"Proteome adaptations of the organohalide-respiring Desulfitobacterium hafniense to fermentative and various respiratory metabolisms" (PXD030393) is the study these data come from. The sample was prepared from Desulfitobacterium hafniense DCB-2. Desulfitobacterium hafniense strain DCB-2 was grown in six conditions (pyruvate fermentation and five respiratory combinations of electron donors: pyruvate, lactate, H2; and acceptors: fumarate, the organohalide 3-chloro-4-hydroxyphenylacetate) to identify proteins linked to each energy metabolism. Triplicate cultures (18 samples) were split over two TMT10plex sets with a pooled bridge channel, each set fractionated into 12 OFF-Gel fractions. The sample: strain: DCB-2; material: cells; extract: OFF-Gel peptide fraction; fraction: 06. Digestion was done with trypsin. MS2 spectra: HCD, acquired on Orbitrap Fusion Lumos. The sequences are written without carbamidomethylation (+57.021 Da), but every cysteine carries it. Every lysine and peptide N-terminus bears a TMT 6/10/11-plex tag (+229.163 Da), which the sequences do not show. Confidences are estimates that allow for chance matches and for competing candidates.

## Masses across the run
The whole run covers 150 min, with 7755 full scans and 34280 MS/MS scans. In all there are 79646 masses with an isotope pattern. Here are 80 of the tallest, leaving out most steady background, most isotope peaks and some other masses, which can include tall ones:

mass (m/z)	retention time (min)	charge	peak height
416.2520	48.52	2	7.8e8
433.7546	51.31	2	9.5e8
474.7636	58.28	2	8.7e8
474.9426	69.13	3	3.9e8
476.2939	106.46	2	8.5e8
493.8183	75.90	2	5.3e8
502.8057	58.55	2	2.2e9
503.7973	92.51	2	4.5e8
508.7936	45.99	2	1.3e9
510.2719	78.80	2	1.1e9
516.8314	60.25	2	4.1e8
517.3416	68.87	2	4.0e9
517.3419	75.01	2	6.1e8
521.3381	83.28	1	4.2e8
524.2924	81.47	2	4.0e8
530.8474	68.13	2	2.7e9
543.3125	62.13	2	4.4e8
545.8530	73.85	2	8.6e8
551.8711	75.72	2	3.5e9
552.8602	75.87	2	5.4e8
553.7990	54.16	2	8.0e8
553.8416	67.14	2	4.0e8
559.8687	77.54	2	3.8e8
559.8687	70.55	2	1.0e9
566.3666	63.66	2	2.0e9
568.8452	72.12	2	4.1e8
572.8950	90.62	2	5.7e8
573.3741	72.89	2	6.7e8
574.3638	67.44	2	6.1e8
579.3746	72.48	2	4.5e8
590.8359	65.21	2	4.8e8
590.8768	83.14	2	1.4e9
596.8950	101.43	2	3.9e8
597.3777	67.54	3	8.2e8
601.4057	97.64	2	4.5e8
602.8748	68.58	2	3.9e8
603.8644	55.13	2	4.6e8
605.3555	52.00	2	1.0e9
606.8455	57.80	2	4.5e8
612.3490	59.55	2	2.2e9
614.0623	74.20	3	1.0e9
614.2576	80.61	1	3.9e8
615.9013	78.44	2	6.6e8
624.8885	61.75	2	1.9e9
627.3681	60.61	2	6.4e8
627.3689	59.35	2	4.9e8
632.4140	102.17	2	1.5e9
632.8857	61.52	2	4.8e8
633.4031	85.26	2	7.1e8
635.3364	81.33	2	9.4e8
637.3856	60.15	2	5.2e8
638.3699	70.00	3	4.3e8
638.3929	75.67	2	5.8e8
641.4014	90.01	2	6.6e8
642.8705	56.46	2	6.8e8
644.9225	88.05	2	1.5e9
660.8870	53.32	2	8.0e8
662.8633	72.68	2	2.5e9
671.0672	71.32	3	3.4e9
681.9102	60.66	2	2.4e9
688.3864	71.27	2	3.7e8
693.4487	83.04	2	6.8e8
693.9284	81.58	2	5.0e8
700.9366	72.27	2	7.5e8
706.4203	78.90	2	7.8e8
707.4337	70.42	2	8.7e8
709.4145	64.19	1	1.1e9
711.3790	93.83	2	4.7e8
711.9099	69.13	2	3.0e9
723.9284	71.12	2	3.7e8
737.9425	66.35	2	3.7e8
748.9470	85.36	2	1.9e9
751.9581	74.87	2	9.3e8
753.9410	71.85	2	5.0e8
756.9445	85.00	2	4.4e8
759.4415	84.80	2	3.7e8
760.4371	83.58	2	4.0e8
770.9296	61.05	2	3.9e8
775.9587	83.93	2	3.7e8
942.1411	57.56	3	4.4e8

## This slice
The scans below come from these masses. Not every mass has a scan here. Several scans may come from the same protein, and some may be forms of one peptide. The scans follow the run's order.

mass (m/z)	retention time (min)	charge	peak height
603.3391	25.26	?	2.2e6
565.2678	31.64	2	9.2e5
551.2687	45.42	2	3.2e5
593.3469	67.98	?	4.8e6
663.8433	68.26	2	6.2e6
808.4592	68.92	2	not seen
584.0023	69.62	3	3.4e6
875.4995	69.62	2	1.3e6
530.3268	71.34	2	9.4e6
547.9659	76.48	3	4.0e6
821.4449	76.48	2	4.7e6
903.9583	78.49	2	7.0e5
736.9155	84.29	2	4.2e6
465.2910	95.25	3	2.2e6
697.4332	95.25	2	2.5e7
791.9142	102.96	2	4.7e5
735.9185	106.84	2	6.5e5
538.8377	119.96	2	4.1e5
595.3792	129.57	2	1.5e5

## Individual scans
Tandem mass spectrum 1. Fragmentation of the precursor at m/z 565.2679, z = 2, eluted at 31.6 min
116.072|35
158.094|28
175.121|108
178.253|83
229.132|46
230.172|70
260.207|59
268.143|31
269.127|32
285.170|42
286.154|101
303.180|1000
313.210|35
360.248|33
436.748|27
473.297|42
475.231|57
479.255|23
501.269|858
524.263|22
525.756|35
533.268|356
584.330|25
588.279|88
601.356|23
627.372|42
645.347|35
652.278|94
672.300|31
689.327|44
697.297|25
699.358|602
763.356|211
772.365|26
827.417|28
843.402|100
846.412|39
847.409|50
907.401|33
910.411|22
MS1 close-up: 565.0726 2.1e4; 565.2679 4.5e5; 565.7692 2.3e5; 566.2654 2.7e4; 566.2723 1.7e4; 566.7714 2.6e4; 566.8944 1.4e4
Fragment assignments:
y2: 303.180
y1: 175.121
y2-NH3: 286.154
y5: 652.278
intact tag: 230.172
y2-H2O: 285.170
y1-NH3: 158.094
Leading candidate: M[+15.9949]TSM[+15.9949]DQR, probability 0.98
Protein: Uncharacterized protein (Dhaf_2700, B8FWB4)

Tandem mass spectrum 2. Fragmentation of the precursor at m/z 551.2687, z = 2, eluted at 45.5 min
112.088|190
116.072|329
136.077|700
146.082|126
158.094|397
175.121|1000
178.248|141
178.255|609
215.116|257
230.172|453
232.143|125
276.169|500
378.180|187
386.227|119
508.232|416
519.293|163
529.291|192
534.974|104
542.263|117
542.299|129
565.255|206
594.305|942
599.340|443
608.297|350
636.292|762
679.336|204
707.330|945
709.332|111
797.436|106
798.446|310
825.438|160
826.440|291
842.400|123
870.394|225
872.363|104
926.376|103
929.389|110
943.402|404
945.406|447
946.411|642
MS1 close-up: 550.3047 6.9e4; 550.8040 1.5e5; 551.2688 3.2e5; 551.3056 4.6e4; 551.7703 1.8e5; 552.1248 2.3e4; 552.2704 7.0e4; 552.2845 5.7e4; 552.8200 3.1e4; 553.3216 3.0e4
Fragment assignments:
y1: 175.121
b5: 707.330
y6: 594.305
b4: 636.292
imm(Y): 136.077
intact tag: 230.172
b2: 508.232
y1-NH3: 158.094
a4: 608.297
y2-NH3: 215.116
b6: 870.394
b3: 565.255
a5: 679.336
imm(R-NH3): 112.088
y3-NH3: 378.180
y2: 232.143
a6: 842.400
p-H2O 2+: 542.263
y7: 709.332
Leading candidate: M[+31.9898]DGAAYGR, probability 0.90
Protein: L-lactate permease (Dhaf_3390, B8G2Q8)

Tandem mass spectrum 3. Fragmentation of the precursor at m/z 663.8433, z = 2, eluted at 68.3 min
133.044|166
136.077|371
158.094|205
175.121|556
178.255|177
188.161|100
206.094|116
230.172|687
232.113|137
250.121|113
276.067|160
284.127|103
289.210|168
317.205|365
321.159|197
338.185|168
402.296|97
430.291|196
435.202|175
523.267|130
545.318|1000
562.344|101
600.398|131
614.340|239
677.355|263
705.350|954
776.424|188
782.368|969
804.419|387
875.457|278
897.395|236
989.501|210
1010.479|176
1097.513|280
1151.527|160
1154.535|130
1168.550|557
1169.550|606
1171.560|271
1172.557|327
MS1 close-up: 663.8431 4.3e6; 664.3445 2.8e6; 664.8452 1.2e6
Fragment assignments:
b3: 545.318
y6: 782.368
b4: 705.350
intact tag: 230.172
y1: 175.121
b5: 804.419
imm(Y): 136.077
b1: 317.205
b6: 875.457
a4: 677.355
y7: 897.395
b7: 989.501
y1-NH3: 158.094
y2-NH3: 321.159
b2: 430.291
a5: 776.424
y8: 1010.479
y3-NH3: 435.202
a1: 289.210
y2: 338.185
imm(C(cam)): 133.044
int DC: 276.067
y4: 523.267
a2: 402.296
Leading candidate: SIDCVANYR, probability 0.99
Protein: ATPase AAA-type core domain-containing protein (Dhaf_4680, B8FXS6)

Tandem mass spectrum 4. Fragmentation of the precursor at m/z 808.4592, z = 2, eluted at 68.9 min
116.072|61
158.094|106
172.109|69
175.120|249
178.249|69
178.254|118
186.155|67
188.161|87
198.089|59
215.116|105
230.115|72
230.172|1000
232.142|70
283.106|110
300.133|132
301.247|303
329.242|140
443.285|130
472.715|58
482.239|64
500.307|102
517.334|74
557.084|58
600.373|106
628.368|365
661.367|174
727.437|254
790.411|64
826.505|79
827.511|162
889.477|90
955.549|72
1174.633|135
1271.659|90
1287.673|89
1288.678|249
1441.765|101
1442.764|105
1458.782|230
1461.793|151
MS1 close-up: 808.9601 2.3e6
Fragment assignments:
intact tag: 230.172
b4: 628.368
a1: 301.247
b5: 727.437
y1: 175.120
y6: 661.367
b1: 329.242
int NGQ: 300.133
b2: 443.285
y1-NH3: 158.094
a4: 600.373
y2-NH3: 215.116
b3: 500.307
y8: 889.477
y12: 1287.673
b6: 826.505
int TQ: 230.115
b7: 955.549
y2: 232.142
y7: 790.411
Leading candidate: VNGQVVETQSLGR, probability 0.99
Protein: VanW family protein (Dhaf_4437, B8FVP0)

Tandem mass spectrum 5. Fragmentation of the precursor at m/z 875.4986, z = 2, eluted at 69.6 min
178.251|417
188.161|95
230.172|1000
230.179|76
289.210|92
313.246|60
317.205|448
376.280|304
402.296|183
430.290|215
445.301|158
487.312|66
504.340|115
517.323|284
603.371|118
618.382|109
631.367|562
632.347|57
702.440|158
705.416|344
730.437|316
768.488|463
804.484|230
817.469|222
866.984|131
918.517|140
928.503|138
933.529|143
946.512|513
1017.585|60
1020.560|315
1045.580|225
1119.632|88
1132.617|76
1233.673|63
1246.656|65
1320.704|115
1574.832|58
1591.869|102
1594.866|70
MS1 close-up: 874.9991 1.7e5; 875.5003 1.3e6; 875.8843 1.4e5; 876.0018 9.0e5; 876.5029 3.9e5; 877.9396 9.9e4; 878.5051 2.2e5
Fragment assignments:
intact tag: 230.172
b4: 631.367
b7: 946.512
b1: 317.205
y4: 705.416
b5: 730.437
y7: 1020.560
y1: 376.280
b3: 517.323
y5: 804.484
b8: 1045.580
b6: 817.469
b2: 430.290
a2: 402.296
a5: 702.440
y6: 933.529
a7: 918.517
b7-H2O: 928.503
p-NH3 2+: 866.984
a4: 603.371
y10: 1320.704
y2: 504.340
y3: 618.382
a1: 289.210
y8: 1119.632
b9: 1132.617
y2-NH3: 487.312
b10: 1246.656
y9: 1233.673
a8: 1017.585
Leading candidate: SLSNVSEVSNQK, probability 0.99
Protein: GCN5-related N-acetyltransferase (Dhaf_3210, B8G1H7)

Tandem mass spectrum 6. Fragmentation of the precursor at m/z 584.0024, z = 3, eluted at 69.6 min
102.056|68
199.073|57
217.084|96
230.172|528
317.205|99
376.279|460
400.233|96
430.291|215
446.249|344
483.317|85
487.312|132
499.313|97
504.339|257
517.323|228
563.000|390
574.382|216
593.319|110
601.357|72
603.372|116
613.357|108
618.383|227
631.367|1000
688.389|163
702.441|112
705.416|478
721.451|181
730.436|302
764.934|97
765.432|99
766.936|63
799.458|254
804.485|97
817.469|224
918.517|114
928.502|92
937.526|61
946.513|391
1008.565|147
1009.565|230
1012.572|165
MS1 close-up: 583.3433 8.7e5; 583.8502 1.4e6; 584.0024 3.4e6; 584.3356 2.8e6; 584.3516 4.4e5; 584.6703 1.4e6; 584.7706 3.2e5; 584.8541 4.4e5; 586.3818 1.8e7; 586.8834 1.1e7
The same neutral mass as scan 5, at another charge and at about the same time. Shared peaks include scan 5's b5, b6, b7, y1, y2, y3, y4 and y5.
Fragment assignments:
b4: 631.367
intact tag: 230.172
y4: 705.416
y1: 376.279
b7: 946.513
b5: 730.436
y2: 504.339
b6-H2O: 799.458
b3: 517.323
y3: 618.383
b6: 817.469
b2: 430.291
y4-NH3: 688.389
y2-NH3: 487.312
a4: 603.372
a7: 918.517
a5: 702.441
b4-H2O: 613.357
b1: 317.205
b3-H2O: 499.313
y5: 804.485
int SE: 217.084
b7-H2O: 928.502
y3-NH3: 601.357
imm(E): 102.056
int SE-H2O: 199.073
Leading candidate: SLSNVSEVSNQK, probability 0.99
Protein: GCN5-related N-acetyltransferase (Dhaf_3210, B8G1H7)

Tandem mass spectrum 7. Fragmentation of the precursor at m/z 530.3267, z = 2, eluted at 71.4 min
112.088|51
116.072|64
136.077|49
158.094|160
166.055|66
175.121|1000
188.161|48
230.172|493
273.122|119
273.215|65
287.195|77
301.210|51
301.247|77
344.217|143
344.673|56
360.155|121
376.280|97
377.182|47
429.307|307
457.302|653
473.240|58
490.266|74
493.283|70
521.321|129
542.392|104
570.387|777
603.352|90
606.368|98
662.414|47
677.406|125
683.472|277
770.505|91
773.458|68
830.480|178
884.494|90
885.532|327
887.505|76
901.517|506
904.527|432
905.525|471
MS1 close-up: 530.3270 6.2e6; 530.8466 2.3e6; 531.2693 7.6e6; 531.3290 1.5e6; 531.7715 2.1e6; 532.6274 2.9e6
Fragment assignments:
y1: 175.121
b4: 570.387
b3: 457.302
intact tag: 230.172
b7: 885.532
a3: 429.307
b5: 683.472
y1-NH3: 158.094
b2: 344.217
p-H2O 2+: 521.321
y3-NH3: 360.155
y2-NH3: 273.122
a4: 542.392
b6: 770.505
y5: 603.352
b1: 287.195
y4: 490.266
y7: 773.458
y4-NH3: 473.240
imm(R-NH3): 112.088
y3: 377.182
Leading candidate: GGIILSDR, probability 0.99
Protein: Thymidylate kinase (tmk, B8FZX7)

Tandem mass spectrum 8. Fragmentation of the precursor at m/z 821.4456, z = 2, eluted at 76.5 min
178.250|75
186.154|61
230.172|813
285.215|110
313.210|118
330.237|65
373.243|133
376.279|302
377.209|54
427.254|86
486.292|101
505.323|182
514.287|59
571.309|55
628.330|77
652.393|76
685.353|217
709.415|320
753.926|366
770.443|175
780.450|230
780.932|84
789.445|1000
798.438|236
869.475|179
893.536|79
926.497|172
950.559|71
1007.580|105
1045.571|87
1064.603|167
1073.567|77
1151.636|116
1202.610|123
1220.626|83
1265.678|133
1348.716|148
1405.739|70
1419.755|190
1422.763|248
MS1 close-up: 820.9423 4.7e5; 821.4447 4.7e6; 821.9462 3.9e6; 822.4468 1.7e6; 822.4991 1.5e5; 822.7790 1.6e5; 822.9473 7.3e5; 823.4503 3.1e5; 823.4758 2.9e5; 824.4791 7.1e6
Fragment assignments:
p-CH4SO 2+: 789.445
intact tag: 230.172
y4: 709.415
y1: 376.279
b7-CH4SO: 798.438
y5: 780.450
b6-CH4SO: 685.353
y2: 505.323
b8-CH4SO: 869.475
b9-CH4SO: 926.497
y9: 1064.603
y11: 1265.678
b11-CH4SO: 1202.610
y10: 1151.636
y8: 1007.580
b2-CH4SO: 427.254
y6: 893.536
b5-CH4SO: 628.330
b10-CH4SO: 1073.567
y3: 652.393
y7: 950.559
b3-CH4SO: 514.287
b4-CH4SO: 571.309
b1: 377.209
Leading candidate: M[+15.9949]NSGGGLAGFEK, probability 0.99
Protein: L-lactate permease (Dhaf_3390, B8G2Q8)

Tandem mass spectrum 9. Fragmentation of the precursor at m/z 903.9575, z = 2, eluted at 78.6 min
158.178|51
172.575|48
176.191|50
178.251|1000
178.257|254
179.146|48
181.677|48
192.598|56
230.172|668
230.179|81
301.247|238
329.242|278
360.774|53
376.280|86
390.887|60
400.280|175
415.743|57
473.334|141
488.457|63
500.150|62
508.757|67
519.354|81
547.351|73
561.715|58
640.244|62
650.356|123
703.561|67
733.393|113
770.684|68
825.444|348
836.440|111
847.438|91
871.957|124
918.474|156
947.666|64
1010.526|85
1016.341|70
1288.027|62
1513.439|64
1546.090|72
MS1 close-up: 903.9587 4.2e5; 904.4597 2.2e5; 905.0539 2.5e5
Fragment assignments:
intact tag: 230.172
b5: 825.444
b1: 329.242
a1: 301.247
b2: 400.280
y6-CH4SO: 918.474
p-CH4SO 2+: 871.957
y3: 650.356
y4-CH4SO: 733.393
y5-CH4SO: 847.438
y1: 376.280
b7: 1010.526
a3: 519.354
b3: 547.351
Leading candidate: VAFYDANM[+15.9949]NCK, probability 0.99
Protein: GCN5-related N-acetyltransferase (Dhaf_3210, B8G1H7)

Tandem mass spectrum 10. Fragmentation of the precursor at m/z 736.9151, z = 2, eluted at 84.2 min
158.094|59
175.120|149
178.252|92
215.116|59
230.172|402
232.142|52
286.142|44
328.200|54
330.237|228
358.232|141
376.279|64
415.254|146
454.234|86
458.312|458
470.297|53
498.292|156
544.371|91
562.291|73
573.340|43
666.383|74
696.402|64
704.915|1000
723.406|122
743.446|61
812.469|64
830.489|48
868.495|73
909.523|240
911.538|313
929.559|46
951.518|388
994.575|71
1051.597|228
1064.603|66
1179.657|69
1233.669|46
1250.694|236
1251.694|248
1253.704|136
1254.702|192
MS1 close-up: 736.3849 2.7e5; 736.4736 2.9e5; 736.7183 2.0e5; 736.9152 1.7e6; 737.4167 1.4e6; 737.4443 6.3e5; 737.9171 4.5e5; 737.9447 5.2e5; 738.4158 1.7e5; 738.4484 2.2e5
Fragment assignments:
p-CH4SO 2+: 704.915
y4: 458.312
intact tag: 230.172
b8-CH4SO: 951.518
y9: 911.538
y11-CH4SO: 1051.597
a1: 330.237
b3-CH4SO: 498.292
y1: 175.120
b2: 415.254
b1: 358.232
b6-CH4SO: 723.406
int PAGID: 454.234
b5-CH4SO: 666.383
b3: 562.291
y10-CH4SO: 994.575
b9-CH4SO: 1064.603
y7: 743.446
y1-NH3: 158.094
y2-NH3: 215.116
y3-NH3: 328.200
y2: 232.142
int GID: 286.142
y5: 573.340
Leading candidate: QGM[+15.9949]PAGIDLLGR, probability 0.99
Protein: Histidine--tRNA ligase (hisS, B8FQR7)

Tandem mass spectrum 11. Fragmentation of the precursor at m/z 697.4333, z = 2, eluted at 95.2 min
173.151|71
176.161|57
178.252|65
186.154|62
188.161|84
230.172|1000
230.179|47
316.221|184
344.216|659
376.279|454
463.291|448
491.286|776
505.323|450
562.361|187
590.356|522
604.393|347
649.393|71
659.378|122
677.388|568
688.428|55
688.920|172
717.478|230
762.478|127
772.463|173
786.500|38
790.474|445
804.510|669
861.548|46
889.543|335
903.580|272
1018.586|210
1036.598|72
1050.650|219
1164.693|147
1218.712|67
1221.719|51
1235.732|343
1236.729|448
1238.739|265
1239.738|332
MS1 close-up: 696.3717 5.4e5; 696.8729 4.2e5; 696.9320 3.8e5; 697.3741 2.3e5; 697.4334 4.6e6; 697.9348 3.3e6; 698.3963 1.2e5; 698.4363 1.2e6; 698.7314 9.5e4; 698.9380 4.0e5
Fragment assignments:
intact tag: 230.172
b2: 491.286
y5: 804.510
b1: 344.216
b4: 677.388
b3: 590.356
y1: 376.279
y2: 505.323
a2: 463.291
b5: 790.474
y3: 604.393
b6: 889.543
y6: 903.580
y4: 717.478
y7: 1050.650
b7: 1018.586
a3: 562.361
a1: 316.221
b5-H2O: 772.463
p-NH3 2+: 688.920
a5: 762.478
b4-H2O: 659.378
a4: 649.393
p-H2O 2+: 688.428
a6: 861.548
y5-H2O: 786.500
Leading candidate: NFVSLVEK, probability 0.99
Protein: Peptidyl-prolyl cis-trans isomerase (Dhaf_2997, B8FYU7)

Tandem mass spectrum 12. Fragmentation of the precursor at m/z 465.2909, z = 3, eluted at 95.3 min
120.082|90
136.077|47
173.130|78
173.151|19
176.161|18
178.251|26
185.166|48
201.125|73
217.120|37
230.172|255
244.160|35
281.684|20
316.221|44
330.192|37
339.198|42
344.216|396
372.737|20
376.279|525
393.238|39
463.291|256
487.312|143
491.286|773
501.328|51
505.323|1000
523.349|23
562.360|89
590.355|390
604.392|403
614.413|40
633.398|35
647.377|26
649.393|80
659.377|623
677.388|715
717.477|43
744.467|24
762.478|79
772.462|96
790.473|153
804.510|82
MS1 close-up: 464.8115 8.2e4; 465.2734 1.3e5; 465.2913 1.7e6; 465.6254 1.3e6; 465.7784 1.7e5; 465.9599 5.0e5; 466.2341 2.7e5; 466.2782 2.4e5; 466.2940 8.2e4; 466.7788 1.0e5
The same neutral mass as scan 11, in a different charge state and at about the same time. Shared peaks include scan 11's b3, b4, b5, y1, y2, y3, y4 and y5.
Fragment assignments:
y2: 505.323
b2: 491.286
b4: 677.388
b4-H2O: 659.377
y1: 376.279
y3: 604.392
b1: 344.216
b3: 590.355
a2: 463.291
intact tag: 230.172
b5: 790.473
y2-H2O: 487.312
b5-H2O: 772.462
imm(F): 120.082
a3: 562.360
y5: 804.510
a4: 649.393
a5: 762.478
int SL-CO: 173.130
int SL: 201.125
a1: 316.221
y4: 717.477
y2-H2O 2+: 244.160
Leading candidate: NFVSLVEK, probability 0.99
Protein: Peptidyl-prolyl cis-trans isomerase (Dhaf_2997, B8FYU7)

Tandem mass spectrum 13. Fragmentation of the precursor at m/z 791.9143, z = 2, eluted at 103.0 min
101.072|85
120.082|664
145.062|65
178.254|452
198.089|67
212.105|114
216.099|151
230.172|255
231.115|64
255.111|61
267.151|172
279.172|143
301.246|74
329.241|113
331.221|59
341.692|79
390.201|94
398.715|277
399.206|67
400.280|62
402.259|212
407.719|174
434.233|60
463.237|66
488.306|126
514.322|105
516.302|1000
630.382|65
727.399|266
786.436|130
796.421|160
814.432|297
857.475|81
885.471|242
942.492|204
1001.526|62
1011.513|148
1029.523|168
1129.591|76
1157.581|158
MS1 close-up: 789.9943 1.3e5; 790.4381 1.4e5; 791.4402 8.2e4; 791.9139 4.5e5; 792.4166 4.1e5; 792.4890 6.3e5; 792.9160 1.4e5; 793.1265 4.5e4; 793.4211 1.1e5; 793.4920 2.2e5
Fragment assignments:
b3: 516.302
imm(F): 120.082
b6: 814.432
b5: 727.399
intact tag: 230.172
b7: 885.471
b2: 402.259
b8: 942.492
b9: 1029.523
b6-H2O: 796.421
b10: 1157.581
int SQ: 216.099
b9-H2O: 1011.513
y2: 279.172
a6: 786.436
a3: 488.306
int NP: 212.105
imm(Q): 101.072
a7: 857.475
a10: 1129.591
int SQ-H2O: 198.089
int GS: 145.062
a9: 1001.526
b1: 331.221
Leading candidate: TANPNSAGSQFFL, probability 0.99
Protein: Peptidyl-prolyl cis-trans isomerase (Dhaf_2997, B8FYU7)

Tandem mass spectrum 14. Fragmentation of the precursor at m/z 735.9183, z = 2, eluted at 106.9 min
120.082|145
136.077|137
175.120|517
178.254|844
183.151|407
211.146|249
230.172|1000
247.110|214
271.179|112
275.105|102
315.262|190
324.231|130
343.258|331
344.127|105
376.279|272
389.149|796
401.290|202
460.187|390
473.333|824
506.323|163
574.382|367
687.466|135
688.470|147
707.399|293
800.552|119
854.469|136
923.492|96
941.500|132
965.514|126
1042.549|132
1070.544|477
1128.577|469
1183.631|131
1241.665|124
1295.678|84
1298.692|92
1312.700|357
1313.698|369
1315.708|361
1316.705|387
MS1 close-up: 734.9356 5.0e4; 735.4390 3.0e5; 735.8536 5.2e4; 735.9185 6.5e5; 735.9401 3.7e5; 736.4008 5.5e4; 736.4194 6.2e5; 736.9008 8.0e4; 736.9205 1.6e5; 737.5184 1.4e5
Fragment assignments:
intact tag: 230.172
y1: 175.120
b7: 1070.544
y9: 1128.577
b1: 343.258
b4: 707.399
y3: 401.290
a1: 315.262
b2: 506.323
imm(F): 120.082
imm(Y): 136.077
b5: 854.469
a7: 1042.549
b6: 941.500
b8: 1183.631
y8: 965.514
y2-NH3: 271.179
b6-H2O: 923.492
Leading candidate: LYSNFSELLR, probability 0.99
Protein: Addiction module antitoxin, RelB/DinJ family (Dhaf_3573, B8FQC9)

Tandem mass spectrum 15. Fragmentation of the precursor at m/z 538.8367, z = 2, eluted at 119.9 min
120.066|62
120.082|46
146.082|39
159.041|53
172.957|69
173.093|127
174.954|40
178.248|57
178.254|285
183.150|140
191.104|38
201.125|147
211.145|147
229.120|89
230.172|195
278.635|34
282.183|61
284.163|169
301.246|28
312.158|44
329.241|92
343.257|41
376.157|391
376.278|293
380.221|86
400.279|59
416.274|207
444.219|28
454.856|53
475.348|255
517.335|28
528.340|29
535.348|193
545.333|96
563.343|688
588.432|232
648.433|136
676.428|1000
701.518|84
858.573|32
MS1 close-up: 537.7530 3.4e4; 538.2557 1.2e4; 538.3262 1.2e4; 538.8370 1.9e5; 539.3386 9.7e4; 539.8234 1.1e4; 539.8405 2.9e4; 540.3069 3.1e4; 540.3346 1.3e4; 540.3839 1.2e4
Fragment assignments:
b4: 676.428
b3: 563.343
b2: 416.274
intact tag: 230.172
a3: 535.348
int LP: 211.145
int LP-CO: 183.150
a4: 648.433
y2-H2O: 173.093
b3-H2O: 545.333
b1: 329.241
y1: 120.066
int PLA: 282.183
imm(F): 120.082
y2: 191.104
a1: 301.246
Leading candidate: VSFLPLAT, probability 0.99
Protein: L-lactate permease (Dhaf_3390, B8G2Q8)

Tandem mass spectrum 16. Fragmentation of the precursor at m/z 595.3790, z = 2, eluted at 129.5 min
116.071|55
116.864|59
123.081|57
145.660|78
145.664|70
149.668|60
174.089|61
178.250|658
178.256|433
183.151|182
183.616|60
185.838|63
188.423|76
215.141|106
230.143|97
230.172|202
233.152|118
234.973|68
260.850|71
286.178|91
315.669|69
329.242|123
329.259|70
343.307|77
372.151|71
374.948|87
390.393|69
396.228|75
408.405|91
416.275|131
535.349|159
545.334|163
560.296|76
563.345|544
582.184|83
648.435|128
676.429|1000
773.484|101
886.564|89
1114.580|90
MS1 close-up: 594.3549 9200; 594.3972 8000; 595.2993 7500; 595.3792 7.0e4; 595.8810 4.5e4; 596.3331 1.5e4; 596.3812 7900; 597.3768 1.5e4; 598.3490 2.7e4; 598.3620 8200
Relative to scan 15, the neutral mass is about 113.08 Da heavier. Shared peaks include that scan's b1, b2, b3 and b4. Shifted by that mass: that scan's y1 to 233.152 (y2 here).
Fragment assignments:
b4: 676.429
b3: 563.345
intact tag: 230.172
b3-H2O: 545.334
a3: 535.349
b2: 416.275
a4: 648.435
b1: 329.242
y2: 233.152
y2-H2O: 215.141
b5: 773.484
y3-H2O: 286.178
b6: 886.564
Leading candidate: VSFLPLATL, probability 0.99
Protein: L-lactate permease (Dhaf_3390, B8G2Q8)

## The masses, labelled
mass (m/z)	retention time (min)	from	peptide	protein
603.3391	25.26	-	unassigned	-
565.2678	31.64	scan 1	M[+15.9949]TSM[+15.9949]DQR	Uncharacterized protein (B8FWB4)
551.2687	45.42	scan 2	M[+31.9898]DGAAYGR	L-lactate permease (B8G2Q8)
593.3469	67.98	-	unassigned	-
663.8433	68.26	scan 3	SIDCVANYR	ATPase AAA-type core domain-containing protein (B8FXS6)
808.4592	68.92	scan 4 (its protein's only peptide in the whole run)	VNGQVVETQSLGR	VanW family protein (B8FVP0) (rests on one peptide)
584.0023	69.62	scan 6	SLSNVSEVSNQK	GCN5-related N-acetyltransferase (B8G1H7)
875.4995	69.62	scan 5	SLSNVSEVSNQK	GCN5-related N-acetyltransferase (B8G1H7)
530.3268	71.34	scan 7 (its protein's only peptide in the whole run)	GGIILSDR	tmk (rests on one peptide)
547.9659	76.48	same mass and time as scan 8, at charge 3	M[+15.9949]NSGGGLAGFEK	L-lactate permease (B8G2Q8)
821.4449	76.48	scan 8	M[+15.9949]NSGGGLAGFEK	L-lactate permease (B8G2Q8)
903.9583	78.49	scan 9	VAFYDANM[+15.9949]NCK	GCN5-related N-acetyltransferase (B8G1H7)
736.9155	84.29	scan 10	QGM[+15.9949]PAGIDLLGR	hisS
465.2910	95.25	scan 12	NFVSLVEK	Peptidyl-prolyl cis-trans isomerase (B8FYU7)
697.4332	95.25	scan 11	NFVSLVEK	Peptidyl-prolyl cis-trans isomerase (B8FYU7)
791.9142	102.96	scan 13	TANPNSAGSQFFL	Peptidyl-prolyl cis-trans isomerase (B8FYU7)
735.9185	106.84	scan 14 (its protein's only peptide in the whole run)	LYSNFSELLR	Addiction module antitoxin, RelB/DinJ family (B8FQC9) (rests on one peptide)
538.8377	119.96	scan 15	VSFLPLAT	L-lactate permease (B8G2Q8)
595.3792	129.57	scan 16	VSFLPLATL	L-lactate permease (B8G2Q8)

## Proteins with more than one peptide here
- Scans 2, 8, 15 and 16: 4 peptides of L-lactate permease (Dhaf_3390, B8G2Q8). These scans cover residues 340-348, 391-398 and 425-436 of its 601 residues.
- Scans 5, 6 and 9: 2 peptides of GCN5-related N-acetyltransferase (Dhaf_3210, B8G1H7). These scans cover residues 118-128 and 151-162 of its 304 residues.
- Scans 11, 12 and 13: 2 peptides of Peptidyl-prolyl cis-trans isomerase (Dhaf_2997, B8FYU7). These scans cover residues 38-45 and 104-116 of its 169 residues.